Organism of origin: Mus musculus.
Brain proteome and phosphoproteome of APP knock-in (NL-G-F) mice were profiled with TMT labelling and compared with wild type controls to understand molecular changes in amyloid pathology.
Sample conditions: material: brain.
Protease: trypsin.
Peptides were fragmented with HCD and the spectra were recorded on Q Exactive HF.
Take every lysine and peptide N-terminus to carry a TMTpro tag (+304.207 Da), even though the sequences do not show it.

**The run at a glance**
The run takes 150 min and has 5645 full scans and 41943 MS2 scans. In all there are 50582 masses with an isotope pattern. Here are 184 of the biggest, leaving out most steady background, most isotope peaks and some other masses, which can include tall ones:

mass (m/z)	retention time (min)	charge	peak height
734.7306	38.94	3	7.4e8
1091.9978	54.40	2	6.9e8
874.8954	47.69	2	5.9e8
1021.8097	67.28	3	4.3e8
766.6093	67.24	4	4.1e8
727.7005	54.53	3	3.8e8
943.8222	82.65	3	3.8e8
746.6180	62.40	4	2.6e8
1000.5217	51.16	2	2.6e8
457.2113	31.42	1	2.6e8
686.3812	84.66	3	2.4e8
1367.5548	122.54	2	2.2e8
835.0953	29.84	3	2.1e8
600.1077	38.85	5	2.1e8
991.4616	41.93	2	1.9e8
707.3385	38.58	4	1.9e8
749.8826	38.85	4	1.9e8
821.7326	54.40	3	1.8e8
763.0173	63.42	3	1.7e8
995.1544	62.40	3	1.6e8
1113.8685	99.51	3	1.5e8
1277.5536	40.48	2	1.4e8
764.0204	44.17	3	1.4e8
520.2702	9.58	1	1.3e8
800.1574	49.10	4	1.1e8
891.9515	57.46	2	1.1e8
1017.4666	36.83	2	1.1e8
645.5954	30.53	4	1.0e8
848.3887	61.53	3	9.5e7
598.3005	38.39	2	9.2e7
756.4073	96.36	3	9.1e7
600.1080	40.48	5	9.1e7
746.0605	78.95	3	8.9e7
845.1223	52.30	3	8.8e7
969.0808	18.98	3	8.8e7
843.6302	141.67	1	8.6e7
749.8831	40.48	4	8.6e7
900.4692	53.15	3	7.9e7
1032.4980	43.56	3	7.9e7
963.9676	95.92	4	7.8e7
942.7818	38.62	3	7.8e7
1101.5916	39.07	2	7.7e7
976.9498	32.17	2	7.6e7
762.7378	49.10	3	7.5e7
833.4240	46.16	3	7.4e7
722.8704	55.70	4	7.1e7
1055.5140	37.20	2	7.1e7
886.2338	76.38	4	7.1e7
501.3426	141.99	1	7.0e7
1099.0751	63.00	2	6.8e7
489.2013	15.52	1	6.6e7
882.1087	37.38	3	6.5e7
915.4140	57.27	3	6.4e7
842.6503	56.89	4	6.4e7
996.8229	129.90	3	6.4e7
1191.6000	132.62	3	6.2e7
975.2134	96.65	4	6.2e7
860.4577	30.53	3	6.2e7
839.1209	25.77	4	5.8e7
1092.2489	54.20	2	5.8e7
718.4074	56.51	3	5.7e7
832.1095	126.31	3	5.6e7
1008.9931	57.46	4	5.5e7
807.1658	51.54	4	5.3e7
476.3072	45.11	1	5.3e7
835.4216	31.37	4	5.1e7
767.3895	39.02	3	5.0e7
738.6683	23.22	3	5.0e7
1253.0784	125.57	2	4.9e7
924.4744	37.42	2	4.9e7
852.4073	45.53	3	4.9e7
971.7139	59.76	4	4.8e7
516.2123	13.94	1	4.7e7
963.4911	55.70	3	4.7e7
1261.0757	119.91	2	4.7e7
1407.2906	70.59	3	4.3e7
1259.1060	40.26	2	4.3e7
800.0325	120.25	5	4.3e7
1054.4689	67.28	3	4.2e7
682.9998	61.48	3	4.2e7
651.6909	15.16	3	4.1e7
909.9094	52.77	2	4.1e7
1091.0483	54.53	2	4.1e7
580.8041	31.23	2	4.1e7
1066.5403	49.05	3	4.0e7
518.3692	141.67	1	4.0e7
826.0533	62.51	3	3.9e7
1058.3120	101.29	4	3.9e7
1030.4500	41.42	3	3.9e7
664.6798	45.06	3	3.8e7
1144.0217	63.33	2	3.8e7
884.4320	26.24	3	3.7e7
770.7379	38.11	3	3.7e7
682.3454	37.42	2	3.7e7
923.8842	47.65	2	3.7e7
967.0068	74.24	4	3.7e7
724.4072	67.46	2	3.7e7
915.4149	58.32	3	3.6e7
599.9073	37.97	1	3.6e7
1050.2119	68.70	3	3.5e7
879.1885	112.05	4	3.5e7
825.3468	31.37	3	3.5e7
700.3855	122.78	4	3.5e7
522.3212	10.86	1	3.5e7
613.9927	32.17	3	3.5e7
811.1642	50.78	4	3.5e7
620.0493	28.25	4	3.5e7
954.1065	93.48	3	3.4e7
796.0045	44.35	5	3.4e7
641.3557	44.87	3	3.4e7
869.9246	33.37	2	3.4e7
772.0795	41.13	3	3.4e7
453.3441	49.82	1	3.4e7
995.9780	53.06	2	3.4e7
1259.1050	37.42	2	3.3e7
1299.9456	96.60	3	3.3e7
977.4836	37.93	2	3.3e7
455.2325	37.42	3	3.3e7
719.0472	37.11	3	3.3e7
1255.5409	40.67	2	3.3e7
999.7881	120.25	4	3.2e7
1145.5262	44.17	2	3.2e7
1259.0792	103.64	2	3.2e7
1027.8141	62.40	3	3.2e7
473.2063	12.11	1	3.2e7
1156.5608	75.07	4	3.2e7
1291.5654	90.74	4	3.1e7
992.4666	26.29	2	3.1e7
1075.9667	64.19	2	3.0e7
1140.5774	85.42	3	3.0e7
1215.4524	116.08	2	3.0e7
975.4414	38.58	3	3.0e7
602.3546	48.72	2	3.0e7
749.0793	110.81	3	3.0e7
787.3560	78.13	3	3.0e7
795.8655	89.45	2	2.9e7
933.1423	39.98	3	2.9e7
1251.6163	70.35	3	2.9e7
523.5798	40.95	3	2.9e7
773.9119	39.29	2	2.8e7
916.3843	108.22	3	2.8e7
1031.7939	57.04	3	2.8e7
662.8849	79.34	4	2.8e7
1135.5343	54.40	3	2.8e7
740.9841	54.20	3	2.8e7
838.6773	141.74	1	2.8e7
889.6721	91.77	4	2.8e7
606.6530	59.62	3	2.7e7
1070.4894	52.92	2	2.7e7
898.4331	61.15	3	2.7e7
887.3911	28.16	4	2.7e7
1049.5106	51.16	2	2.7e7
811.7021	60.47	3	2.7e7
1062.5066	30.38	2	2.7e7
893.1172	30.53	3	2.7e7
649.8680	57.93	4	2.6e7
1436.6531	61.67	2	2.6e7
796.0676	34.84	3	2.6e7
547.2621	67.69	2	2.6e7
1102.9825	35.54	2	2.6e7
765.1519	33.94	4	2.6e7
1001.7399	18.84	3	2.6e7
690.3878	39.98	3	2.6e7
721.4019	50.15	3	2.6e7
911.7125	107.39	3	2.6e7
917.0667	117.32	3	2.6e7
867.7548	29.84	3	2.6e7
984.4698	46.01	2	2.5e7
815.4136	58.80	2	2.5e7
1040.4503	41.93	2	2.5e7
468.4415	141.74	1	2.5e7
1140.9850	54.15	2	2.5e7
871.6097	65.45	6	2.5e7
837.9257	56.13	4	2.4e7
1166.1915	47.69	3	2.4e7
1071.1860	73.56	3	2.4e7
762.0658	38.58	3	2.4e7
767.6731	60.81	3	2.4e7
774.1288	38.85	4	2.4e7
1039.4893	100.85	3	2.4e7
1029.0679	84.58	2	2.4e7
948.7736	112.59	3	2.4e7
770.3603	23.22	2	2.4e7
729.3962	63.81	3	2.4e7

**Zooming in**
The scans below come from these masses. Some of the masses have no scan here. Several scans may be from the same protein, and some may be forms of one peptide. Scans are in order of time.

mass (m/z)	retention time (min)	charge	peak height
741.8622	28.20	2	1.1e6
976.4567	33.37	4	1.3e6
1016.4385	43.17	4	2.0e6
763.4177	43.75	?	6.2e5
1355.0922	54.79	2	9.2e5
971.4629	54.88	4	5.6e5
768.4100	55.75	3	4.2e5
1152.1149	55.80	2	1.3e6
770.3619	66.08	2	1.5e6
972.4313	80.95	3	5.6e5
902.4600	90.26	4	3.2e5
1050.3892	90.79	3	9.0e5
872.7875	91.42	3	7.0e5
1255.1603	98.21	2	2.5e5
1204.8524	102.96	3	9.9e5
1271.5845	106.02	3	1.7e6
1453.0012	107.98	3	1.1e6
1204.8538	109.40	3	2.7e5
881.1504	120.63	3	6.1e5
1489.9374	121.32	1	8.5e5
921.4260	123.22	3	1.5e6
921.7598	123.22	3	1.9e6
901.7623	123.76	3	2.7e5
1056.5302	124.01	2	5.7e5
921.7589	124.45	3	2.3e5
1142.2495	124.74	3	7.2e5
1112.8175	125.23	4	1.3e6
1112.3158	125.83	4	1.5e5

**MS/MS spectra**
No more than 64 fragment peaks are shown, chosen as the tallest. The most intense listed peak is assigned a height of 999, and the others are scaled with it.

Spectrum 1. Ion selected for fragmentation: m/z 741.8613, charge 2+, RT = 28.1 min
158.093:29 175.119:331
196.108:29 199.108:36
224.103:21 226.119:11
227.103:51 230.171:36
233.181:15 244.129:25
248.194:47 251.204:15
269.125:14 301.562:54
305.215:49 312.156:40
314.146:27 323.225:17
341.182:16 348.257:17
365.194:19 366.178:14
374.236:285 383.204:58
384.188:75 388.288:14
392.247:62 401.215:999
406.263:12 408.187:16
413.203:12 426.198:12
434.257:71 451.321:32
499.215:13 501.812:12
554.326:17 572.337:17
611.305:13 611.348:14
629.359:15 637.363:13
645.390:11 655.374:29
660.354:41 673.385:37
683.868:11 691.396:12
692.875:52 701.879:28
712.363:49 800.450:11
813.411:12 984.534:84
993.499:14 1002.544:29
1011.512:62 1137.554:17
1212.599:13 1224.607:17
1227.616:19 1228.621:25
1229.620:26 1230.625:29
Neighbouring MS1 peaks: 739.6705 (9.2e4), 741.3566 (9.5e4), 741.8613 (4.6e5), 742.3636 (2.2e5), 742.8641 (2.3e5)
Fragment matches:
m/z 175.119: y1 +R
m/z 401.215: y3 +PE
m/z 712.363: y6 +PVD
m/z 813.411: y7 +T
m/z 1011.512: y9 +PT
m/z 158.093: y1-NH3
m/z 383.204: y3-H2O
m/z 384.188: y3-NH3
m/z 499.215: y4-NH3
m/z 993.499: y9-H2O
m/z 572.337: b3-H3PO4
m/z 673.385: b4-H3PO4
m/z 984.534: b7-H3PO4
m/z 692.875: prec-H3PO4²⁺
m/z 199.108: internal-PT
m/z 227.103: internal-PE
m/z 312.156: internal-PVD
m/z 413.203: internal-TPVD
m/z 611.305: internal-PTTPVD
m/z 305.215: tag ion
Sequences that fit:
#1 S(ph)PTTPVDPER - fairly high, 95%

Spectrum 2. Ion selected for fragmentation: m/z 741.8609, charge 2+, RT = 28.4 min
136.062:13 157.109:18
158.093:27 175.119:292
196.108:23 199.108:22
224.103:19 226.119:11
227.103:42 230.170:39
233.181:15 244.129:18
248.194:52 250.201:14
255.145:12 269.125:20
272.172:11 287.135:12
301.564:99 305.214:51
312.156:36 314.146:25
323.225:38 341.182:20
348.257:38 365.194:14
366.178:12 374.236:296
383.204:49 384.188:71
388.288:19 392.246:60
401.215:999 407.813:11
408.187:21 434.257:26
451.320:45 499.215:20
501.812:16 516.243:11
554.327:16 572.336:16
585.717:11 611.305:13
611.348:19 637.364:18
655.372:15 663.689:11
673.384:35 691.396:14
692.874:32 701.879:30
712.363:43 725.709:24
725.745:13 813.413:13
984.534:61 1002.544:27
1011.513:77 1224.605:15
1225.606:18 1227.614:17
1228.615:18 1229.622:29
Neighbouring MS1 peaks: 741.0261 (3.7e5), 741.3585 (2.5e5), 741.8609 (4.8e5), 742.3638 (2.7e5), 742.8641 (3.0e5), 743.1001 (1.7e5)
Same precursor as scan 1 and at about the same time. Recurring here: that scan's y1, y3, y6, y7 and y9.
Fragment matches:
m/z 175.119: y1 +R
m/z 401.215: y3 +PE
m/z 516.243: y4 +D
m/z 712.363: y6 +PV
m/z 813.413: y7 +T
m/z 1011.513: y9 +PT
m/z 157.109: y1-H2O
m/z 158.093: y1-NH3
m/z 287.135: y2-NH3
m/z 383.204: y3-H2O
m/z 384.188: y3-NH3
m/z 499.215: y4-NH3
m/z 572.336: b3-H3PO4
m/z 673.384: b4-H3PO4
m/z 984.534: b7-H3PO4
m/z 692.874: prec-H3PO4²⁺
m/z 199.108: internal-PT
m/z 227.103: internal-PE
m/z 312.156: internal-PVD
m/z 611.305: internal-PTTPVD
m/z 305.214: tag ion
Sequences that fit:
#1 S(ph)PTTPVDPER - fairly high, 95%

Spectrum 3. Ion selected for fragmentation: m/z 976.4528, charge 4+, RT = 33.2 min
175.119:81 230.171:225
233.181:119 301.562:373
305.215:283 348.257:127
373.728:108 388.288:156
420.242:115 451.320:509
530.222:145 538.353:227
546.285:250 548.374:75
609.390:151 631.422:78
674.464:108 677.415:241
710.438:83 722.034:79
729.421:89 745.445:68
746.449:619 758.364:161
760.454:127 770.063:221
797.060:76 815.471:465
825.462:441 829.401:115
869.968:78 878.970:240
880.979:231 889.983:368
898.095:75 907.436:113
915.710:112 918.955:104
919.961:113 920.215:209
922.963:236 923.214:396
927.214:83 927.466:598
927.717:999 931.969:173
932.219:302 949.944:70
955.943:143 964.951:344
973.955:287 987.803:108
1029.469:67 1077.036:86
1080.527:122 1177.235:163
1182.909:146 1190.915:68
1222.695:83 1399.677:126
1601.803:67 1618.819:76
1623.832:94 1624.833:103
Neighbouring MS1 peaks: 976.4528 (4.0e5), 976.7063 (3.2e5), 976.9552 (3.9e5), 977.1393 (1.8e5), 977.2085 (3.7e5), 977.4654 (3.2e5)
Fragment matches:
m/z 451.320: y1 +K
m/z 538.353: y2 +S
m/z 609.390: y3 +A
m/z 710.438: y4 +T
m/z 1222.695: y9
m/z 825.462: y13²⁺
m/z 889.983: y14²⁺ +E
m/z 770.063: y18³⁺
m/z 631.422: b3 +GLR
m/z 746.449: b4 +D
m/z 373.728: b4²⁺
m/z 880.979: y14-H2O²⁺
m/z 729.421: b4-NH3
m/z 815.471: b5-H3PO4
m/z 530.222: internal-EDRE
m/z 305.215: tag ion
Sequences that fit:
#1 GLRDS(ph)PS(ph)SSEDREEDEPSSRPVTSQTASK - very low, 15%
#2 GLRDS(ph)PSS(ph)SEDREEDEPSSRPVTSQTASK - very low, 15%
#3 GLRDS(ph)PSSS(ph)EDREEDEPSSRPVTSQTASK - very low, 15%
#4 GLRDS(ph)PSSSEDREEDEPS(ph)SRPVTSQTASK - very low, 15%
#5 anything else - low, 40%
Positional isomers that this scan does not fully resolve.

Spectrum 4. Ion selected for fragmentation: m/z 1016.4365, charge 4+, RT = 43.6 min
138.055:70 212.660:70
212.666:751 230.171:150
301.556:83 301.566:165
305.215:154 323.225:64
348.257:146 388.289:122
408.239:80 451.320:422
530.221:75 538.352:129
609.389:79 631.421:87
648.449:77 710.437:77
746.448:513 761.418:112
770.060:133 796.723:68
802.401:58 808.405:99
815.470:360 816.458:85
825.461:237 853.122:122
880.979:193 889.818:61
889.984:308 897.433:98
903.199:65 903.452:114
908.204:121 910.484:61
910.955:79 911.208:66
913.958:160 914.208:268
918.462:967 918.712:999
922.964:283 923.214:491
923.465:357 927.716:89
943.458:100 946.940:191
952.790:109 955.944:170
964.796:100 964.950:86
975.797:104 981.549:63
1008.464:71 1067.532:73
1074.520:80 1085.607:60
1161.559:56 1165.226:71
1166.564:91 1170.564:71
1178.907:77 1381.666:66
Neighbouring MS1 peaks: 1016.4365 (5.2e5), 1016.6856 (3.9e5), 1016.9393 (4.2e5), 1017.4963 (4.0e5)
Fragment matches:
m/z 451.320: y1 +K
m/z 538.352: y2 +S
m/z 609.389: y3 +A
m/z 710.437: y4 +T
m/z 825.461: y13²⁺
m/z 889.984: y14²⁺ +E
m/z 770.060: y18³⁺
m/z 808.405: y19³⁺ +D
m/z 631.421: b3 +GLR
m/z 746.448: b4 +D
m/z 816.458: y13-H2O²⁺
m/z 880.979: y14-H2O²⁺
m/z 1067.532: y17-H2O²⁺
m/z 815.470: b5-H3PO4
m/z 408.239: b5-H3PO4²⁺
m/z 530.221: internal-EDRE
m/z 305.215: tag ion
Sequences that fit:
#1 GLRDS(ph)PS(ph)S(ph)S(ph)EDREEDEPSSRPVTSQTASK - very low, 10%
#2 GLRDS(ph)PSS(ph)S(ph)EDREEDEPSS(ph)RPVTSQTASK - very low, 10%
#3 GLRDS(ph)PSS(ph)S(ph)EDREEDEPS(ph)SRPVTSQTASK - very low, 10%
#4 GLRDS(ph)PSS(ph)S(ph)EDREEDEPSSRPVTS(ph)QTASK - very low, 5%
#5 anything else - medium, 65%
Positional isomers that this scan does not fully resolve.

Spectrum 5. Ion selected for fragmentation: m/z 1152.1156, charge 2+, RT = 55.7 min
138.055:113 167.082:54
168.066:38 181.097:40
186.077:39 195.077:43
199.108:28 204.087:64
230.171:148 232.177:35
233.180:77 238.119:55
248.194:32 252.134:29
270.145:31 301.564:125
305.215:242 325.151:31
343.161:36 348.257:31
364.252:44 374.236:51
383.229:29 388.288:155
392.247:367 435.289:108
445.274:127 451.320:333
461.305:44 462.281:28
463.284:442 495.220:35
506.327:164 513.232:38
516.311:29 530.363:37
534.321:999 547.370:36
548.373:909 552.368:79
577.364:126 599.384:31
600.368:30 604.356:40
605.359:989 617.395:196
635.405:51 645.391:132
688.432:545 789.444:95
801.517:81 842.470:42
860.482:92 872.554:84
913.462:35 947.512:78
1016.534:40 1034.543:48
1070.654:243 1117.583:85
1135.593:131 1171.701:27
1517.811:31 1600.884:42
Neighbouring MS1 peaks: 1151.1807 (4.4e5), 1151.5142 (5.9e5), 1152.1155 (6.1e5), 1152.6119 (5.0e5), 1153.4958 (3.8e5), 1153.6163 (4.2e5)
Fragment matches:
m/z 451.320: y1 +K
m/z 548.373: y2 +P
m/z 392.247: b1 +S
m/z 463.284: b2 +A
m/z 534.321: b3 +A
m/z 605.359: b4 +A
m/z 789.444: b6 +PS
m/z 860.482: b7 +A
m/z 947.512: b8 +S
m/z 1034.543: b9 +S
m/z 1135.593: b10 +T
m/z 1517.811: b14
m/z 530.363: y2-H2O
m/z 617.395: y3-H3PO4
m/z 688.432: y4-H3PO4
m/z 801.517: y5-H3PO4
m/z 872.554: y6-H3PO4
m/z 1070.654: y8-H3PO4
m/z 1171.701: y9-H3PO4
m/z 1600.884: y14-H3PO4
m/z 445.274: b2-H2O
m/z 516.311: b3-H2O
m/z 842.470: b7-H2O
m/z 1016.534: b9-H2O
m/z 1117.583: b10-H2O
m/z 364.252: a1
m/z 435.289: a2
m/z 506.327: a3
m/z 577.364: a4
m/z 181.097: internal-TP-H2O
m/z 199.108: internal-TP
m/z 252.134: internal-PTA-H2O
m/z 270.145: internal-PTA
m/z 343.161: internal-PSAS
m/z 383.229: internal-PTAI
m/z 305.215: tag ion
Sequences that fit:
#1 SAAAPSASSTPTAIAS(ph)PK - high, 99%

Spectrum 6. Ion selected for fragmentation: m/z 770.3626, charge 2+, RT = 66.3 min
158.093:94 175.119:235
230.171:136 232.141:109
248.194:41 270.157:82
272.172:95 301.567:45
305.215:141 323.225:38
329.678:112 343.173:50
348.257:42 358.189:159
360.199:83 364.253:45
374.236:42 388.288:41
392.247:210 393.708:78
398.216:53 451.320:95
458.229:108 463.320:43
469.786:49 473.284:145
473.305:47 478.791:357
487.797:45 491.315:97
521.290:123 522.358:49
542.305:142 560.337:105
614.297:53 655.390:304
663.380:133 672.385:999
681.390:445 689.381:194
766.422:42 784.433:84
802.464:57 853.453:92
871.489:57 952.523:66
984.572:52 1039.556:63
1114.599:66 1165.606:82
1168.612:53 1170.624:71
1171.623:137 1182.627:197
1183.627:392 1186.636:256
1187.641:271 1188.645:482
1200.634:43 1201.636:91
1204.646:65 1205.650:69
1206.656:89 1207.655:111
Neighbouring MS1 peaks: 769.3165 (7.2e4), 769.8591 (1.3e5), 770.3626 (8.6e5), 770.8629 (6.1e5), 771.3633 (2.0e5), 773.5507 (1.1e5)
Fragment matches:
m/z 175.119: y1 +R
m/z 232.141: y2 +G
m/z 360.199: y3 +Q
m/z 473.284: y4 +L
m/z 392.247: b1 +S
m/z 491.315: b2 +V
m/z 158.093: y1-NH3
m/z 343.173: y3-NH3
m/z 542.305: y5-H3PO4
m/z 655.390: y6-H3PO4
m/z 784.433: y7-H3PO4
m/z 473.305: b2-H2O
m/z 560.337: b3-H3PO4
m/z 689.381: b4-H3PO4
m/z 802.464: b5-H3PO4
m/z 364.253: a1
m/z 463.320: a2
m/z 305.215: tag ion
Sequences that fit:
#1 SVS(ph)ELS(ph)LQGR - high, 99%

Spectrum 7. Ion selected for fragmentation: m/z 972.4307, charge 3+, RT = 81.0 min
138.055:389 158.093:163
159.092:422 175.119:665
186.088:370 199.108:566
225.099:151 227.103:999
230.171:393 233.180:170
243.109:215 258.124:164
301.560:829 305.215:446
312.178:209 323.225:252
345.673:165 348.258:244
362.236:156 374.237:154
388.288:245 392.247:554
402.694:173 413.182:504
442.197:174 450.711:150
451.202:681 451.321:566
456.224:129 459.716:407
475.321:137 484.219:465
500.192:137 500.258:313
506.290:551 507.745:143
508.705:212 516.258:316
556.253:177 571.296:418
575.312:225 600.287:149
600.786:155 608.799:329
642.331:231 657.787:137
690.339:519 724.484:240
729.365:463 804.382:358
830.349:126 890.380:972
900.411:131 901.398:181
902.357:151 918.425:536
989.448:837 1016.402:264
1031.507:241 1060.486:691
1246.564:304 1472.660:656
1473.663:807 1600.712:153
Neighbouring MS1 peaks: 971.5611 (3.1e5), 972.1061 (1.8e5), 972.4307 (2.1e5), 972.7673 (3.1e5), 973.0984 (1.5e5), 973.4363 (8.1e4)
Fragment matches: no ion series assigned
Sequences that fit: unassigned

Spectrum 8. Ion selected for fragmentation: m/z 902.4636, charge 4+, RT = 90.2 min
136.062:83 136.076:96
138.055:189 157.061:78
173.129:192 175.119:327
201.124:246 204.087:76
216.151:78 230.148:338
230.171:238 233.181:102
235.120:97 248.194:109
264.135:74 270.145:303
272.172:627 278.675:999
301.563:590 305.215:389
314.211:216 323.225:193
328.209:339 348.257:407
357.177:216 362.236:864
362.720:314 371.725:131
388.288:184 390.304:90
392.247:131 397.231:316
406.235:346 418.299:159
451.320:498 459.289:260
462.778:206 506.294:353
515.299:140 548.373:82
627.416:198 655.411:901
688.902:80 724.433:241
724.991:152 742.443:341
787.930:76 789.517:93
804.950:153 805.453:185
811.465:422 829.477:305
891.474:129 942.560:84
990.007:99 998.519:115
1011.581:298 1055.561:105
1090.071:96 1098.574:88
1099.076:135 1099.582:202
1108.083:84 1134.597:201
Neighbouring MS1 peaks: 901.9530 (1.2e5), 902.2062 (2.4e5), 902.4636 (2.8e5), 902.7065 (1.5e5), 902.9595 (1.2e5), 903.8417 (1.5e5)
Fragment matches:
m/z 175.119: y1 +R
m/z 272.172: y2 +P
m/z 362.236: b1 +G
m/z 459.289: b2 +P
m/z 655.411: b4 +PV
m/z 742.443: b5 +S
m/z 829.477: b6 +S
m/z 942.560: b7 +L
m/z 724.433: b5-H2O
m/z 811.465: b6-H2O
m/z 1011.581: b8-H2O
m/z 627.416: a4
m/z 305.215: tag ion
Sequences that fit:
#1 GPPVSSLSLASLNTGDSESVHS(ph)GKRT(ph)PR selected as M+2 - very low, 20%
#2 GPPVSSLSLASLNTGDSES(ph)VHSGKRT(ph)PR selected as M+2 - very low, 15%
#3 GPPVSSLSLASLNTGDS(ph)ESVHSGKRT(ph)PR selected as M+2 - very low, 10%
#4 GPPVSSLSLAS(ph)LNTGDSESVHSGKRT(ph)PR selected as M+2 - very low, 10%
#5 anything else - low, 45%
Positional isomers that this scan does not fully resolve.

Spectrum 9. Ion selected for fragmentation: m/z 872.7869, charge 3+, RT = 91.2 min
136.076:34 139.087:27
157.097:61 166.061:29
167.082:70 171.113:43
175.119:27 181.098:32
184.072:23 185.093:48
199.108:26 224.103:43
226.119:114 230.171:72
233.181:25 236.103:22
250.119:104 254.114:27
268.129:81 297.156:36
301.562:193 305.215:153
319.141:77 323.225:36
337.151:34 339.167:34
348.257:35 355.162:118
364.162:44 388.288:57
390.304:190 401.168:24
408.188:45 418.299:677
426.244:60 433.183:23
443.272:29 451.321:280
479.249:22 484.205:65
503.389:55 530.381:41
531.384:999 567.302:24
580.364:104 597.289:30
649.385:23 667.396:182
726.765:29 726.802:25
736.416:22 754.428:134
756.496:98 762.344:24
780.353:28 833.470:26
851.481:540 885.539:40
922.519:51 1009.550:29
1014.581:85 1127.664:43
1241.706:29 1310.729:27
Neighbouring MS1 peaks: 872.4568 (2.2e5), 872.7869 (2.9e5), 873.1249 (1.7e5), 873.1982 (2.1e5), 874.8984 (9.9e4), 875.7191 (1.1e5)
Fragment matches:
m/z 451.321: y1 +K
m/z 580.364: y2 +E
m/z 667.396: y3 +S
m/z 754.428: y4 +S
m/z 851.481: y5 +P
m/z 426.244: y5²⁺
m/z 922.519: y6 +A
m/z 1009.550: y7 +S
m/z 418.299: b1 +I
m/z 531.384: b2 +I
m/z 756.496: b4 +PQ
m/z 885.539: b5 +E
m/z 1014.581: b6 +E
m/z 1127.664: b7 +L
m/z 1241.706: b8 +N
m/z 649.385: y3-H2O
m/z 736.416: y4-H2O
m/z 833.470: y5-H2O
m/z 1310.729: b9-H3PO4
m/z 390.304: a1
m/z 503.389: a2
m/z 157.097: internal-PS-CO
m/z 167.082: internal-PS-H2O
m/z 171.113: internal-PT-CO
m/z 181.098: internal-PT-H2O
m/z 185.093: internal-PS
m/z 199.108: internal-PT
m/z 226.119: internal-PQ
m/z 337.151: internal-PQE-H2O
m/z 355.162: internal-PQE
m/z 401.168: internal-PSSE
m/z 484.205: internal-PQEE
m/z 597.289: internal-PQEEL
m/z 305.215: tag ion
Sequences that fit:
#1 IIPQEELNS(ph)PTSAPSSEK selected as M+1 - fairly high, 90%
#2 IIPQEELNSPT(ph)SAPSSEK selected as M+1 - very low, 5%
Positional isomers that this scan does not fully resolve.

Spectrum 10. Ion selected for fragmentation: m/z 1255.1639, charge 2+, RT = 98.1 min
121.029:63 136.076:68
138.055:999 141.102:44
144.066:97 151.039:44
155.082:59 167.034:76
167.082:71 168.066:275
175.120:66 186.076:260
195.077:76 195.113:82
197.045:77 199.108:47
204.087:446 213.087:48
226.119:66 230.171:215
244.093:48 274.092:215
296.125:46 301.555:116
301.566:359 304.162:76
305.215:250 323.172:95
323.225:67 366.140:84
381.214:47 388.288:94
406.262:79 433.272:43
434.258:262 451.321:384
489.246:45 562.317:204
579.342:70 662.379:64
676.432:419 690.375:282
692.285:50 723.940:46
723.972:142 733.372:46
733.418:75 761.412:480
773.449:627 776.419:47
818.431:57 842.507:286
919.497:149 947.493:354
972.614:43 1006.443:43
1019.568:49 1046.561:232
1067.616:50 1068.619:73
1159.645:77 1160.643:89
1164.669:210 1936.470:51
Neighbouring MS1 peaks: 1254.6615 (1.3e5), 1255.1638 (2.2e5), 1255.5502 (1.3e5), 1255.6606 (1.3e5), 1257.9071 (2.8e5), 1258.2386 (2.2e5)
Fragment matches:
m/z 451.321: y1 +K
m/z 676.432: y3 +PQ
m/z 434.258: b1 +E
m/z 562.317: b2 +Q
m/z 690.375: b3 +Q
m/z 761.412: b4 +A
m/z 947.493: b5 +W
m/z 1046.561: b6 +V
m/z 1159.645: b7 +I
m/z 842.507: y5-H3PO4
m/z 1067.616: y7-H3PO4
m/z 1164.669: y8-H3PO4
m/z 406.262: a1
m/z 662.379: a3
m/z 733.418: a4
m/z 919.497: a5
m/z 323.172: internal-PPQ
m/z 305.215: tag ion
m/z 1068.619: y7-H3PO4 iso1
m/z 1160.643: b7 iso1
Sequences that fit:
#1 EQQAWVISPPQPS(ph)PQK selected as M+1 - fairly high, 95%

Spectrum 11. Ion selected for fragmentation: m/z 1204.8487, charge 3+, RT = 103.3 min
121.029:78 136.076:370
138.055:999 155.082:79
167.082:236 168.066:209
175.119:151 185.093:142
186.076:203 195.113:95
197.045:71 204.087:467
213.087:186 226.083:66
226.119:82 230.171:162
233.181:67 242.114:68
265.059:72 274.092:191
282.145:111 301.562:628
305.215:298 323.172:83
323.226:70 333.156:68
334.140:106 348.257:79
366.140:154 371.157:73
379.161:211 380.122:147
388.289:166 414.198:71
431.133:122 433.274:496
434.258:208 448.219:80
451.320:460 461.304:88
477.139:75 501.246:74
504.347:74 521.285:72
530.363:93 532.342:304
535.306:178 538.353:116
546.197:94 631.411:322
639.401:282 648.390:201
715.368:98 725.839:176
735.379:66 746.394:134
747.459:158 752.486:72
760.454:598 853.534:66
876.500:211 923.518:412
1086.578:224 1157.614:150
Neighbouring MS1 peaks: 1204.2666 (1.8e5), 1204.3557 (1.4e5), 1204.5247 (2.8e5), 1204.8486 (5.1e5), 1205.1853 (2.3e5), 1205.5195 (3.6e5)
Fragment matches:
m/z 380.122: y3 +PS(ph)P
m/z 433.274: b1 +Q
m/z 532.342: b2 +V
m/z 631.411: b3 +V
m/z 760.454: b4 +E
m/z 923.518: b5 +Y
m/z 1086.578: b6 +Y
m/z 1157.614: b7 +A
m/z 185.093: y2-H3PO4
m/z 265.059: y2-H2O
m/z 282.145: y3-H3PO4
m/z 546.197: y5-H3PO4
m/z 504.347: a2
m/z 226.119: internal-PGA
m/z 323.172: internal-PGAP
m/z 136.076: imm. Y
m/z 305.215: tag ion
Sequences that fit:
#1 QVVEYYASQGIS(ph)PGAPRPSTPAM(ox)T(ph)PS(ph)PS(ph)P - very low, 15%
#2 QVVEYYASQGIS(ph)PGAPRPST(ph)PAM(ox)TPS(ph)PS(ph)P - very low, 15%
#3 QVVEYYASQGISPGAPRPST(ph)PAM(ox)T(ph)PS(ph)PS(ph)P - very low, 10%
#4 QVVEYYASQGIS(ph)PGAPRPST(ph)PAM(ox)T(ph)PSPS(ph)P - very low, 10%
#5 anything else - low, 50%
Positional isomers that this scan does not fully resolve.

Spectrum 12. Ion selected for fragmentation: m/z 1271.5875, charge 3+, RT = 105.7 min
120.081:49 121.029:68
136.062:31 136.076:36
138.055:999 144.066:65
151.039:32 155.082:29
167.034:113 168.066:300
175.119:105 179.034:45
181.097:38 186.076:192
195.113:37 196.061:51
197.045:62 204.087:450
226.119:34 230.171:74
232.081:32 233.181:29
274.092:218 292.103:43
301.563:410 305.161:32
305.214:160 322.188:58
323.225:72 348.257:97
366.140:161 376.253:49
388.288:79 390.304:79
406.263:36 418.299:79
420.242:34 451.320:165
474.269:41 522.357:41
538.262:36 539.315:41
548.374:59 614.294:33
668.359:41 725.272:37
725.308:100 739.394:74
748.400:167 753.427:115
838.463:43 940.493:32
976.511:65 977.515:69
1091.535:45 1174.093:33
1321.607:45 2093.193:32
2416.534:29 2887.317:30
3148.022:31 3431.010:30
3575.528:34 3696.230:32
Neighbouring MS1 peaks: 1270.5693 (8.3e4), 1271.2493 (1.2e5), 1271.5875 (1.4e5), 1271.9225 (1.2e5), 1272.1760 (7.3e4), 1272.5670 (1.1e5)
Fragment matches:
m/z 175.119: y1 +R
m/z 322.188: y2 +F
m/z 226.119: y3²⁺ +E
m/z 538.262: y4 +S
m/z 748.400: y6 +PI
m/z 976.511: y8 +VE
m/z 1091.535: y9 +D
m/z 418.299: b1 +L
m/z 305.161: y2-NH3
m/z 390.304: a1
m/z 120.081: imm. F
m/z 305.214: tag ion
m/z 977.515: y8 iso1
Sequences that fit:
#1 LGEESKEPLS(ph)DEDEEDNDDVEPISEFR selected as M+2 - low, 55%
#2 LGEES(ph)KEPLSDEDEEDNDDVEPISEFR selected as M+2 - very low, 25%
#3 LGEES(ph)KEPLSDEDEEDN(deam)DDVEPISEFR selected as M+1 - very low, 10%

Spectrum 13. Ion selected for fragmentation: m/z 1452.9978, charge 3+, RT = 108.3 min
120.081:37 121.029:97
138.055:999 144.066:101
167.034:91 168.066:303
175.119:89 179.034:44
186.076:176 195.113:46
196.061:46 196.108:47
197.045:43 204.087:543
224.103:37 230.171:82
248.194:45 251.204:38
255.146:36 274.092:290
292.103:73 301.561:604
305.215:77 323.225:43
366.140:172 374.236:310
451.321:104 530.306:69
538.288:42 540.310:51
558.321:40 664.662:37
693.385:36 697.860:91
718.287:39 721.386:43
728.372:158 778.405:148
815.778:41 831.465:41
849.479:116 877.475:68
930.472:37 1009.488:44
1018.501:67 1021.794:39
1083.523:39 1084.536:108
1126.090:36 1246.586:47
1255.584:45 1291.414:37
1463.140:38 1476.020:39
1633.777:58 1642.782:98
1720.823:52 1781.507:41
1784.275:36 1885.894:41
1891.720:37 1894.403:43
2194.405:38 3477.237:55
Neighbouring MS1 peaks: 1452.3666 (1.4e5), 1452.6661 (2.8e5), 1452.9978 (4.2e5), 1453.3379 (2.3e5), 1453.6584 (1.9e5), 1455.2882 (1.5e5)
Fragment matches:
m/z 175.119: y1 +R
m/z 530.306: y4 +QLN
m/z 930.472: y8
m/z 1084.536: y10 +PG
m/z 697.860: y13²⁺ +GPR
m/z 1018.501: y20²⁺
m/z 1894.403: y37²⁺
m/z 728.372: y6-H2O
m/z 1009.488: y20-H2O²⁺
m/z 558.321: b3-H3PO4
m/z 721.386: b4-H3PO4
m/z 778.405: b5-H3PO4
m/z 877.475: b6-H3PO4
m/z 120.081: imm. F
m/z 305.215: tag ion
Sequences that fit:
#1 S(ph)PSYGVPSAPPTLEGS(ph)AEEPFPGGGEGPRPGPSSEQLNR selected as M+1 - very low, 35%
#2 S(ph)PSYGVPSAPPT(ph)LEGSAEEPFPGGGEGPRPGPSSEQLNR selected as M+1 - very low, 25%
#3 S(ph)PSYGVPS(ph)APPTLEGSAEEPFPGGGEGPRPGPSSEQLNR selected as M+1 - very low, 20%
#4 anything else - very low, 20%
Positional isomers that this scan does not fully resolve.

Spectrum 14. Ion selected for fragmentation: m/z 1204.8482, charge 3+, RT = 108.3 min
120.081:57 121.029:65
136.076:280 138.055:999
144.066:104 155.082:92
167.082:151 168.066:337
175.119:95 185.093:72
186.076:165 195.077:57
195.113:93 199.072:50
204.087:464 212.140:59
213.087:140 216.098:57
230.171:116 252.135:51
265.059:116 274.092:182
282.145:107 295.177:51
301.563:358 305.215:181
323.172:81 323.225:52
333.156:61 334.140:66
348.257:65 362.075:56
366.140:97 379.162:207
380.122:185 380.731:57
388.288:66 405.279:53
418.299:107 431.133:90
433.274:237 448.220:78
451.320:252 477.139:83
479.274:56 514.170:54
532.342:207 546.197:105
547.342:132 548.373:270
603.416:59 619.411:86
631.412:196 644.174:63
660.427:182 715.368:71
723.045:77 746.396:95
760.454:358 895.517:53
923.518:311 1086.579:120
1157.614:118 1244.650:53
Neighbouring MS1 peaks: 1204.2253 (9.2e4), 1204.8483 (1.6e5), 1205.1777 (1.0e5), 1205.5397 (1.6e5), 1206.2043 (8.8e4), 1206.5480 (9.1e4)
Fragment matches:
m/z 380.122: y3 +PS(ph)P
m/z 644.174: y5 +PS(ph)
m/z 433.274: b1 +Q
m/z 532.342: b2 +V
m/z 631.412: b3 +V
m/z 760.454: b4 +E
m/z 923.518: b5 +Y
m/z 1086.579: b6 +Y
m/z 1157.614: b7 +A
m/z 1244.650: b8 +S
m/z 185.093: y2-H3PO4
m/z 265.059: y2-H2O
m/z 282.145: y3-H3PO4
m/z 546.197: y5-H3PO4
m/z 405.279: a1
m/z 603.416: a3
m/z 895.517: a5
m/z 323.172: internal-PGAP
m/z 479.274: internal-PGAPR
m/z 136.076: imm. Y
m/z 305.215: tag ion
Sequences that fit:
#1 QVVEYYASQGISPGAPRPST(ph)PAM(ox)T(ph)PS(ph)PS(ph)P - very low, 25%
#2 QVVEYYASQGIS(ph)PGAPRPST(ph)PAM(ox)TPS(ph)PS(ph)P - very low, 20%
#3 QVVEYYASQGIS(ph)PGAPRPSTPAM(ox)T(ph)PS(ph)PS(ph)P - very low, 15%
#4 QVVEYYASQGISPGAPRPS(ph)T(ph)PAM(ox)TPS(ph)PS(ph)P - very low, 5%
#5 anything else - very low, 35%
Positional isomers that this scan does not fully resolve.

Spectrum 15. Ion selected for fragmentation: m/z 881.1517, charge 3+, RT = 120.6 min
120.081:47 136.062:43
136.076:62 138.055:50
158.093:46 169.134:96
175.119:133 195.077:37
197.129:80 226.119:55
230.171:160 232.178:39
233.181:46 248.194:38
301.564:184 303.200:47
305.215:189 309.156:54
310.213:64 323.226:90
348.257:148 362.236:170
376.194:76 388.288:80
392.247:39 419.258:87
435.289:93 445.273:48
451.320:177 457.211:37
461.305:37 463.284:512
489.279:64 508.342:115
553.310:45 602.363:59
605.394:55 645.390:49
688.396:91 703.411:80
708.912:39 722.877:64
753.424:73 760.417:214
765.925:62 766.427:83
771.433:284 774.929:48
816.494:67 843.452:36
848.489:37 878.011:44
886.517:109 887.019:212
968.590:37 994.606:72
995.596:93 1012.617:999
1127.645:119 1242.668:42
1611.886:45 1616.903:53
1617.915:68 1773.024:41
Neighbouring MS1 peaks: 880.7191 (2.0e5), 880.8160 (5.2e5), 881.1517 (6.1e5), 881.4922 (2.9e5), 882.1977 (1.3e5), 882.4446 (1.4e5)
Fragment matches:
m/z 175.119: y1 +R
m/z 376.194: y3 +SN
m/z 489.279: y4 +L
m/z 602.363: y5 +L
m/z 703.411: y6 +T
m/z 816.494: y7 +L
m/z 1012.617: y9 +PV
m/z 1127.645: y10 +D
m/z 1242.668: y11 +D
m/z 886.517: y13²⁺ +PK
m/z 362.236: b1 +G
m/z 463.284: b2 +T
m/z 688.396: b4 +PQ
m/z 158.093: y1-NH3
m/z 994.606: y9-H2O
m/z 995.596: y9-NH3
m/z 878.011: y13-NH3²⁺
m/z 445.273: b2-H2O
m/z 771.433: b5-H3PO4
m/z 765.925: b9-H3PO4²⁺
m/z 435.289: a2
m/z 169.134: internal-PV-CO
m/z 197.129: internal-PV
m/z 226.119: internal-PQ
m/z 310.213: internal-PVL
m/z 645.390: internal-PKD
m/z 760.417: internal-PKDD
m/z 305.215: tag ion
m/z 766.427: b9-H3PO4²⁺ iso1
m/z 887.019: y13²⁺ iso1
Sequences that fit:
#1 GTPQT(ph)PKDDPVLTLLSNR selected as M+1 - high, 99%

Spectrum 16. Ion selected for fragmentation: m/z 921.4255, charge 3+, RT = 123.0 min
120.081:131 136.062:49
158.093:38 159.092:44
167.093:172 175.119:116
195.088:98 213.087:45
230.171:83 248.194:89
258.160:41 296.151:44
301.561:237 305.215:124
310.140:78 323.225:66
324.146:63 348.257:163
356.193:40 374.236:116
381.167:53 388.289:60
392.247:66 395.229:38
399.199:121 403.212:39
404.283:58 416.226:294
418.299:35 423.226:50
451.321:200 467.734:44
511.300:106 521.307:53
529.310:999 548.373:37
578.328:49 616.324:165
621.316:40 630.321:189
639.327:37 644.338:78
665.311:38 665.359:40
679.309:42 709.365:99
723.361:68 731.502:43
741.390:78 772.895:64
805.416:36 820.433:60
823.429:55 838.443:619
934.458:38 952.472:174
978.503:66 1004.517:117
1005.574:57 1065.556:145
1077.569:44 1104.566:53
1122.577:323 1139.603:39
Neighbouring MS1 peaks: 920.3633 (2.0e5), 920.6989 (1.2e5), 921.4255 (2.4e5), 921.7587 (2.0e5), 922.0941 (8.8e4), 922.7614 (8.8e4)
Fragment matches:
m/z 175.119: y1 +R
m/z 416.226: y4 +PGS
m/z 529.310: y5 +I
m/z 644.338: y6 +D
m/z 741.390: y7 +P
m/z 838.443: y8 +P
m/z 679.309: b10²⁺
m/z 158.093: y1-NH3
m/z 399.199: y4-NH3
m/z 511.300: y5-H2O
m/z 820.433: y8-H2O
m/z 521.307: b2-H3PO4
m/z 578.328: b3-H3PO4
m/z 665.359: b4-H3PO4
m/z 823.429: b6-H3PO4
m/z 952.472: b7-H3PO4
m/z 1065.556: b8-H3PO4
m/z 1122.577: b9-H3PO4
m/z 630.321: b10-H3PO4²⁺
m/z 723.361: b11-H3PO4²⁺
m/z 772.895: b12-H3PO4²⁺
m/z 167.093: internal-GH-CO
m/z 195.088: internal-GH
m/z 213.087: internal-PD
m/z 296.151: internal-HW-CO
m/z 310.140: internal-PPD
m/z 324.146: internal-HW
m/z 381.167: internal-GHW
m/z 423.226: internal-PPDI
m/z 120.081: imm. F
m/z 159.092: imm. W
m/z 305.215: tag ion
Sequences that fit:
#1 S(ph)FGSGTELGHWVTT(ph)PPDIPGSR - medium, 75%
#2 S(ph)FGSGTELGHWVT(ph)TPPDIPGSR - very low, 10%
Positional isomers that this scan does not fully resolve.

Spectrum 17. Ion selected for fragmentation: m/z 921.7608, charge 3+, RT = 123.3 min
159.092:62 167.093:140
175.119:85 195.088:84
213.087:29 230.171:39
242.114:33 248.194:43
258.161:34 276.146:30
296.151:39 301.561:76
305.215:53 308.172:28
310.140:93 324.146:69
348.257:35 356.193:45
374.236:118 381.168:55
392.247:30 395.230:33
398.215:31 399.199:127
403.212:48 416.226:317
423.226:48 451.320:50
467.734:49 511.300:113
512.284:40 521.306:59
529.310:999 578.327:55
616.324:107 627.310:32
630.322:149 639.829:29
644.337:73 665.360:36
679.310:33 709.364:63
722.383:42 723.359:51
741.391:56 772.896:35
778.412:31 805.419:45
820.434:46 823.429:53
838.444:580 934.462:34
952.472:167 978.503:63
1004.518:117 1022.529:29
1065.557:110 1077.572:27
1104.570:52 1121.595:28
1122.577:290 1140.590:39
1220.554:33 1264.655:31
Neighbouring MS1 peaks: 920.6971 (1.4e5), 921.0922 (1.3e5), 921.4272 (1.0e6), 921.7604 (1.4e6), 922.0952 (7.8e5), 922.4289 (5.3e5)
Fragment matches:
m/z 175.119: y1 +R
m/z 416.226: y4 +PGS
m/z 529.310: y5 +I
m/z 644.337: y6 +D
m/z 741.391: y7 +P
m/z 838.444: y8 +P
m/z 1220.554: b9
m/z 679.310: b10²⁺ +H
m/z 398.215: y4-H2O
m/z 399.199: y4-NH3
m/z 511.300: y5-H2O
m/z 512.284: y5-NH3
m/z 627.310: y6-NH3
m/z 820.434: y8-H2O
m/z 1022.529: y10-H3PO4
m/z 1121.595: y11-H3PO4
m/z 521.306: b2-H3PO4
m/z 578.327: b3-H3PO4
m/z 665.360: b4-H3PO4
m/z 722.383: b5-H3PO4
m/z 823.429: b6-H3PO4
m/z 952.472: b7-H3PO4
m/z 1065.557: b8-H3PO4
m/z 1122.577: b9-H3PO4
m/z 630.322: b10-H3PO4²⁺
m/z 723.359: b11-H3PO4²⁺
m/z 772.896: b12-H3PO4²⁺
m/z 167.093: internal-GH-CO
m/z 195.088: internal-GH
m/z 213.087: internal-PD
m/z 242.114: internal-PGS
m/z 296.151: internal-HW-CO
m/z 308.172: internal-LGH
m/z 310.140: internal-PPD
m/z 324.146: internal-HW
m/z 381.168: internal-GHW
m/z 423.226: internal-PPDI
m/z 159.092: imm. W
m/z 305.215: tag ion
Sequences that fit:
#1 S(ph)FGSGTELGHWVTT(ph)PPDIPGSR selected as M+1 - medium, 80%
#2 S(ph)FGSGTELGHWVT(ph)TPPDIPGSR selected as M+1 - very low, 15%
Positional isomers that this scan does not fully resolve.

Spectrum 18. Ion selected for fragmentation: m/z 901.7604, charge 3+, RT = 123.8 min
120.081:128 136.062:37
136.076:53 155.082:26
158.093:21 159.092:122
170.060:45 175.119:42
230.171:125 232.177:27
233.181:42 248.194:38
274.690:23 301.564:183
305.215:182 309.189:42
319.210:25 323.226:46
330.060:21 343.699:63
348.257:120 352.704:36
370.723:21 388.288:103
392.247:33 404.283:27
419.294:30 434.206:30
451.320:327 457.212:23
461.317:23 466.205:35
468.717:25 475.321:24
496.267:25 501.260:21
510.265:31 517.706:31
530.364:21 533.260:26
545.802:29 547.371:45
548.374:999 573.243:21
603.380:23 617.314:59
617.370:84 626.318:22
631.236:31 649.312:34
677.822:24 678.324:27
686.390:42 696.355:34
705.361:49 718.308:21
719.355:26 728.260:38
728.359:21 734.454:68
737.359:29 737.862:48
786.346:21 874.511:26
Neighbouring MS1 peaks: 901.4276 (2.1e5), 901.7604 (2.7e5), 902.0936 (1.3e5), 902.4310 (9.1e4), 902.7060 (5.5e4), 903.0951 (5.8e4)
Fragment matches:
m/z 451.320: y1 +K
m/z 548.374: y2 +P
m/z 274.690: y2²⁺
m/z 734.454: y3 +W
m/z 461.317: b1 +R
m/z 530.364: y2-H2O
m/z 874.511: y5-H3PO4
m/z 617.370: b3-H3PO4
m/z 309.189: b3-H3PO4²⁺
m/z 352.704: b4-H3PO4²⁺
m/z 466.205: b5-H2O²⁺
m/z 120.081: imm. F
m/z 136.076: imm. Y
m/z 159.092: imm. W
m/z 305.215: tag ion
Sequences that fit:
#1 RSS(ph)SM(ox)SYVDGFIGT(ph)WPK selected as M+1 - very low, 10%
#2 RSS(ph)SM(ox)SY(ph)VDGFIGTWPK selected as M+1 - very low, 10%
#3 RS(ph)SSM(ox)SYVDGFIGT(ph)WPK selected as M+1 - very low, 5%
#4 RSS(ph)SM(ox)S(ph)YVDGFIGTWPK selected as M+1 - very low, 5%
#5 anything else - medium, 70%
Positional isomers that this scan does not fully resolve.

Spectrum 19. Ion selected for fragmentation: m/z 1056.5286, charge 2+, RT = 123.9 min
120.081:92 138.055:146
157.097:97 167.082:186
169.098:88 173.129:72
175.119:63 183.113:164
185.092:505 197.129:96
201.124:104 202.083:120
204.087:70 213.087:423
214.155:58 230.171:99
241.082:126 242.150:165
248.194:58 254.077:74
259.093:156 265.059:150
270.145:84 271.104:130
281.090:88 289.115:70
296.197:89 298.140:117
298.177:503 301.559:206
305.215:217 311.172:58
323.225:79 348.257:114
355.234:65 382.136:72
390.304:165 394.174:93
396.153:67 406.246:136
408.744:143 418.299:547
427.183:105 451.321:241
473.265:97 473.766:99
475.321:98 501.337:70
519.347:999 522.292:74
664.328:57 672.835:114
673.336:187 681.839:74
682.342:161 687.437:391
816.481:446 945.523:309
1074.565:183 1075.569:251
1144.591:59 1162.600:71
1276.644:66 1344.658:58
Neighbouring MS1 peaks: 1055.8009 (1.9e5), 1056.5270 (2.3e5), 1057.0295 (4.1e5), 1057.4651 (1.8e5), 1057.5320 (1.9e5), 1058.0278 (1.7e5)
Fragment matches:
m/z 396.153: y3 +LS(ph)P
m/z 418.299: b1 +L
m/z 519.347: b2 +T
m/z 687.437: b4 +PA
m/z 816.481: b5 +E
m/z 945.523: b6 +E
m/z 1074.565: b7 +E
m/z 185.092: y2-H3PO4
m/z 265.059: y2-H2O
m/z 298.177: y3-H3PO4
m/z 501.337: b2-H2O
m/z 1344.658: b10-H2O
m/z 390.304: a1
m/z 169.098: internal-PA
m/z 173.129: internal-SL-CO
m/z 183.113: internal-SL-H2O
m/z 201.124: internal-SL
m/z 202.083: internal-SN
m/z 214.155: internal-LQ-CO
m/z 241.082: internal-EE-H2O
m/z 242.150: internal-LQ
m/z 259.093: internal-EE
m/z 270.145: internal-TPA
m/z 271.104: internal-SNS-H2O
m/z 281.090: internal-LS(ph)
m/z 289.115: internal-SNS
m/z 298.140: internal-PAE
m/z 355.234: internal-LQL
m/z 394.174: internal-LLS(ph)
m/z 427.183: internal-PAEE
m/z 305.215: tag ion
Sequences that fit:
#1 LTPAEEESNSLQLLS(ph)P - high, 99%

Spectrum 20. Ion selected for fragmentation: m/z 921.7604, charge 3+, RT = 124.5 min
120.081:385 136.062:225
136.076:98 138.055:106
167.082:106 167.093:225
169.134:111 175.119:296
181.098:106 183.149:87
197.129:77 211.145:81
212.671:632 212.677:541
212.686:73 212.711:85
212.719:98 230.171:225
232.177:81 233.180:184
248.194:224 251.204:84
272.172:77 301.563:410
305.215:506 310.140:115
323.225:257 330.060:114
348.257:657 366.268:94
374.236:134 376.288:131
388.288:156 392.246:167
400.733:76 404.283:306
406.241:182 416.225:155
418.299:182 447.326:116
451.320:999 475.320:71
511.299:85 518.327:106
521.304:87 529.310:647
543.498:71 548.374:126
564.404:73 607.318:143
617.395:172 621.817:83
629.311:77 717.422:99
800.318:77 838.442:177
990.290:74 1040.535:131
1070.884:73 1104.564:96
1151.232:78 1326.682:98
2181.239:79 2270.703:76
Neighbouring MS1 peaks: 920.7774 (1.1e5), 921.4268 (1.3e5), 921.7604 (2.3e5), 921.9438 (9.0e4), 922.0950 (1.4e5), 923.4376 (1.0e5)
Fragment matches:
m/z 175.119: y1 +R
m/z 416.225: y4 +PGS
m/z 529.310: y5 +I
m/z 838.442: y8 +PPD
m/z 1040.535: y10 +TT
m/z 392.246: b1 +S
m/z 511.299: y5-H2O
m/z 521.304: b2-H2O
m/z 120.081: imm. F
m/z 305.215: tag ion
Sequences that fit:
#1 SFGS(ph)GT(ph)ELGHWVTTPPDIPGSR selected as M+1 - medium, 75%
#2 anything else - very low, 25%

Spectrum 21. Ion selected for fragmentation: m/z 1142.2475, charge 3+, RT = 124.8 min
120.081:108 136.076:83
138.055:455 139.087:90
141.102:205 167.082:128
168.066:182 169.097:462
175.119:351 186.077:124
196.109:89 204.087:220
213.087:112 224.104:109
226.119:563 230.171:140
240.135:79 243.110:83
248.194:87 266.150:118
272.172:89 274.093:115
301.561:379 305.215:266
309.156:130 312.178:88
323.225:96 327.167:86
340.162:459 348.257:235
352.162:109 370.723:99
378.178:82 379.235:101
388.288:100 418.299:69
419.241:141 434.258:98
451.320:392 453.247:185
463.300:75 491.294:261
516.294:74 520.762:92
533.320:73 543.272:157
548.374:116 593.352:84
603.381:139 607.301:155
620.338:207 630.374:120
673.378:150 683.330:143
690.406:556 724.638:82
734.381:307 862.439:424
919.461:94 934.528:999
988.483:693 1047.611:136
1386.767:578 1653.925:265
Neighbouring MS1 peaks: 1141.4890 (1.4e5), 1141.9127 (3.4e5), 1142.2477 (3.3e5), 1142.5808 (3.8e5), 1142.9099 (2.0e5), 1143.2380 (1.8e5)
Fragment matches:
m/z 175.119: y1 +R
m/z 312.178: y2 +H
m/z 593.352: y5 +PAL
m/z 690.406: y6 +P
m/z 419.241: y7²⁺ +F
m/z 934.528: y8 +P
m/z 1047.611: y9 +L
m/z 1386.767: y12 +PQN
m/z 1653.925: y15 +PAV
m/z 491.294: b1 +W
m/z 620.338: b2 +E
m/z 734.381: b3 +N
m/z 862.439: b4 +Q
m/z 919.461: b5 +G
m/z 673.378: y6-NH3
m/z 988.483: b6-H3PO4
m/z 463.300: a1
m/z 141.102: internal-AP-CO
m/z 169.097: internal-AP
m/z 226.119: internal-PQ
m/z 240.135: internal-APA
m/z 243.110: internal-NQ
m/z 266.150: internal-PPA
m/z 309.156: internal-PQT-H2O
m/z 327.167: internal-PQT
m/z 340.162: internal-PQN
m/z 379.235: internal-PPAL
m/z 453.247: internal-PQNL
m/z 516.294: internal-PPALH
m/z 120.081: imm. F
m/z 305.215: tag ion
Sequences that fit:
#1 WENQGS(ph)PQTSLSAPAVPQNLPFPPALHR selected as M+1 - high, 99%

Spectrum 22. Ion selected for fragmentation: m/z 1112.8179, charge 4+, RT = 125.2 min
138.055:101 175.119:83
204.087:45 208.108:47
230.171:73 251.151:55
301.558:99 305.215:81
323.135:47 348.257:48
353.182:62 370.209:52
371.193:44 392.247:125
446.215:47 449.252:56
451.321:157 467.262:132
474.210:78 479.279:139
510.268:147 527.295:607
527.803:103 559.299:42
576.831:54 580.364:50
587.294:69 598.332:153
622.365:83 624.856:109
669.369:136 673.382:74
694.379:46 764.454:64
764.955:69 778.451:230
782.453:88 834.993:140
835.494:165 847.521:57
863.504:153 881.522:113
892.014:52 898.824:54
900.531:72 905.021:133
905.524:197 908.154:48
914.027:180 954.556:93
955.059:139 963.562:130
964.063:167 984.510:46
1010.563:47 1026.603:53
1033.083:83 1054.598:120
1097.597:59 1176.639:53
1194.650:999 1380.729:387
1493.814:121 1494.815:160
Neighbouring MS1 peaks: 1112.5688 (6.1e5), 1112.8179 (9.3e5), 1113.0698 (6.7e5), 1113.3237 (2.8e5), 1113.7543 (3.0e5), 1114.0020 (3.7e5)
Fragment matches:
m/z 175.119: y1 +R
m/z 527.295: y5
m/z 598.332: y6 +A
m/z 669.369: y7 +A
m/z 782.453: y8 +I
m/z 881.522: y9 +V
m/z 1010.563: y10 +E
m/z 1097.597: y11 +S
m/z 1194.650: y12 +P
m/z 1380.729: y13 +W
m/z 1493.814: y14 +L
m/z 392.247: b1 +S
m/z 479.279: b2 +S
m/z 673.382: b4 +PP
m/z 1054.598: b7 +RPQ
m/z 527.803: b7²⁺
m/z 624.856: b9²⁺ +PP
m/z 778.451: b12²⁺ +PPL
m/z 834.993: b13²⁺ +L
m/z 863.504: b14²⁺ +G
m/z 914.027: b15²⁺ +T
m/z 963.562: b16²⁺ +V
m/z 510.268: y5-NH3
m/z 1176.639: y12-H2O
m/z 905.021: b15-H2O²⁺
m/z 954.556: b16-H2O²⁺
m/z 1026.603: a7
m/z 251.151: internal-HL
m/z 353.182: internal-APPS
m/z 449.252: internal-PTHL
m/z 305.215: tag ion
m/z 835.494: b13²⁺ iso1
m/z 905.524: b15-H2O²⁺ iso1
m/z 955.059: b16-H2O²⁺ iso1
m/z 964.063: b16²⁺ iso1
m/z 1494.815: y14 iso1
Sequences that fit:
#1 SSPPRPQPPPPLLGTVSS(ph)PSSS(ph)PTHLWPSEVIAAPPSAR selected as M+2 - very low, 25%
#2 SSPPRPQPPPPLLGTVSSPSS(ph)S(ph)PTHLWPSEVIAAPPSAR selected as M+2 - very low, 10%
#3 SSPPRPQPPPPLLGTVSSPS(ph)SS(ph)PTHLWPSEVIAAPPSAR selected as M+2 - very low, 10%
#4 SSPPRPQPPPPLLGTVSS(ph)PSS(ph)SPTHLWPSEVIAAPPSAR selected as M+2 - very low, 10%
#5 anything else - low, 45%
Positional isomers that this scan does not fully resolve.

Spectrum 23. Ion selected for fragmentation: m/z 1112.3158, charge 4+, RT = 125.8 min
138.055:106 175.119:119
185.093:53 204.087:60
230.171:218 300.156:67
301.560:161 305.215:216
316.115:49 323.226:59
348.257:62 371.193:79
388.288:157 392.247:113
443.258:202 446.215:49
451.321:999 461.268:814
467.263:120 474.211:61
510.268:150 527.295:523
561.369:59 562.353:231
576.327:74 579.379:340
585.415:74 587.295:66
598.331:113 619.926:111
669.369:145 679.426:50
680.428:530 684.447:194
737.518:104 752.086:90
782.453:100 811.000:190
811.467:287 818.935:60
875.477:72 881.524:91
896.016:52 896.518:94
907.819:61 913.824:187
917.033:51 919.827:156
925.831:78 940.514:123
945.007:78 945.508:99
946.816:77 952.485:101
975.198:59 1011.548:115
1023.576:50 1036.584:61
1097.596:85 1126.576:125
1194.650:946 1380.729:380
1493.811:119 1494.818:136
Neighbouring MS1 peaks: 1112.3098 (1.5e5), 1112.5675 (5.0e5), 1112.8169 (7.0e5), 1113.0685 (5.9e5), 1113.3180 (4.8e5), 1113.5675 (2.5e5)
Fragment matches:
m/z 175.119: y1 +R
m/z 527.295: y5
m/z 598.331: y6 +A
m/z 669.369: y7 +A
m/z 782.453: y8 +I
m/z 881.524: y9 +V
m/z 1097.596: y11 +SE
m/z 1194.650: y12 +P
m/z 1380.729: y13 +W
m/z 1493.811: y14 +L
m/z 392.247: b1 +S
m/z 510.268: y5-NH3
m/z 461.268: b2-H3PO4
m/z 1036.584: b7-H3PO4
m/z 945.007: b15-H3PO4²⁺
m/z 371.193: internal-VSSP
m/z 576.327: internal-PPRPQ
m/z 305.215: tag ion
m/z 945.508: b15-H3PO4²⁺ iso1
m/z 1494.818: y14 iso1
Sequences that fit:
#1 SS(ph)PPRPQPPPPLLGT(ph)VSSPSSSPTHLWPSEVIAAPPSAR - very low, 20%
#2 SS(ph)PPRPQPPPPLLGTVSS(ph)PSSSPTHLWPSEVIAAPPSAR - very low, 20%
#3 SS(ph)PPRPQPPPPLLGTVSSPSSS(ph)PTHLWPSEVIAAPPSAR - very low, 20%
#4 SS(ph)PPRPQPPPPLLGTVS(ph)SPSSSPTHLWPSEVIAAPPSAR - very low, 5%
#5 anything else - very low, 35%
Positional isomers that this scan does not fully resolve.

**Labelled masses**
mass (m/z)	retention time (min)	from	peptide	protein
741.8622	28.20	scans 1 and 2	S(ph)PTTPVDPER	Camsap2
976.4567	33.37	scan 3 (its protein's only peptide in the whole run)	GLRDS(ph)PS(ph)SSEDREEDEPSSRPVTSQTASK (only a guess)	Tor1aip1, if the peptide is right (rests on one peptide)
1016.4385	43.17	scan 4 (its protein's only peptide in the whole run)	GLRDS(ph)PS(ph)S(ph)S(ph)EDREEDEPSSRPVTSQTASK (only a guess)	Tor1aip1, if the peptide is right (rests on one peptide)
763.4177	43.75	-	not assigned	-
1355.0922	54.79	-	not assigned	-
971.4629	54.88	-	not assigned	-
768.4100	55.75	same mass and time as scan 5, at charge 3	SAAAPSASSTPTAIAS(ph)PK	Gabra3
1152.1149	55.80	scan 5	SAAAPSASSTPTAIAS(ph)PK	Gabra3
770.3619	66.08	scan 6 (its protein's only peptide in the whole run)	SVS(ph)ELS(ph)LQGR	Rasip1 (rests on one peptide)
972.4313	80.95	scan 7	not assigned	-
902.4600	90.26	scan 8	GPPVSSLSLASLNTGDSESVHS(ph)GKRT(ph)PR selected as M+2 (only a guess)	Camsap2, if the peptide is right
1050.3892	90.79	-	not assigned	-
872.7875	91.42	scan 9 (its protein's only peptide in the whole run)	IIPQEELNS(ph)PTSAPSSEK selected as M+1 (site uncertain)	Magi2 (rests on one peptide)
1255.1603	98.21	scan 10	EQQAWVISPPQPS(ph)PQK selected as M+1	Camsap2
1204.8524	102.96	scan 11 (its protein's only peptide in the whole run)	QVVEYYASQGIS(ph)PGAPRPSTPAM(ox)T(ph)PS(ph)PS(ph)P (only a guess)	Cpne6, if the peptide is right (rests on one peptide)
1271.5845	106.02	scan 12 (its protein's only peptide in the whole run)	LGEESKEPLS(ph)DEDEEDNDDVEPISEFR selected as M+2 (modification uncertain)	Clns1a (rests on one peptide)
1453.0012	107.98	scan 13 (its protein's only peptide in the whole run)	S(ph)PSYGVPSAPPTLEGS(ph)AEEPFPGGGEGPRPGPSSEQLNR selected as M+1 (only a guess)	Slc25a46, if the peptide is right (rests on one peptide)
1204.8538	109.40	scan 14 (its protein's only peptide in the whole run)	QVVEYYASQGISPGAPRPST(ph)PAM(ox)T(ph)PS(ph)PS(ph)P (only a guess)	Cpne6, if the peptide is right (rests on one peptide)
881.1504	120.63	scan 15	GTPQT(ph)PKDDPVLTLLSNR selected as M+1	Cnnm1
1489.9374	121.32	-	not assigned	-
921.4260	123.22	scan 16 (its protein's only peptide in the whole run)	S(ph)FGSGTELGHWVTT(ph)PPDIPGSR (site uncertain)	Slc25a46 (rests on one peptide)
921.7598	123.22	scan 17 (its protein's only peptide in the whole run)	S(ph)FGSGTELGHWVTT(ph)PPDIPGSR selected as M+1 (site uncertain)	Slc25a46 (rests on one peptide)
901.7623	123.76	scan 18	RSS(ph)SM(ox)SYVDGFIGT(ph)WPK selected as M+1 (only a guess)	Camsap2, if the peptide is right
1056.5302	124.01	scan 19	LTPAEEESNSLQLLS(ph)P	Mtx3
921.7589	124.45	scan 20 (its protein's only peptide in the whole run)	SFGS(ph)GT(ph)ELGHWVTTPPDIPGSR selected as M+1 (uncertain)	Slc25a46, if the peptide is right (rests on one peptide)
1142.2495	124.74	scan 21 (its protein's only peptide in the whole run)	WENQGS(ph)PQTSLSAPAVPQNLPFPPALHR selected as M+1	Magi2 (rests on one peptide)
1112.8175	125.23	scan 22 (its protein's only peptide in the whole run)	SSPPRPQPPPPLLGTVSS(ph)PSSS(ph)PTHLWPSEVIAAPPSAR selected as M+2 (only a guess)	Fam117b, if the peptide is right (rests on one peptide)
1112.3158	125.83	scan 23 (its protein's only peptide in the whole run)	SS(ph)PPRPQPPPPLLGT(ph)VSSPSSSPTHLWPSEVIAAPPSAR (only a guess)	Fam117b, if the peptide is right (rests on one peptide)

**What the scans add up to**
- Scans 1, 2 and 10: 2 peptides of Calmodulin-regulated spectrin-associated protein 2 (Camsap2, Q8C1B1). These scans cover residues 836-845 and 898-913 of its 1461 residues. Scans 8 and 18 may belong here too.
- Scans 9 and 21: 2 peptides of Membrane-associated guanylate kinase, WW and PDZ domain-containing protein 2 (Magi2, Q9WVQ1). These scans cover residues 697-724 and 1005-1022 of its 1275 residues.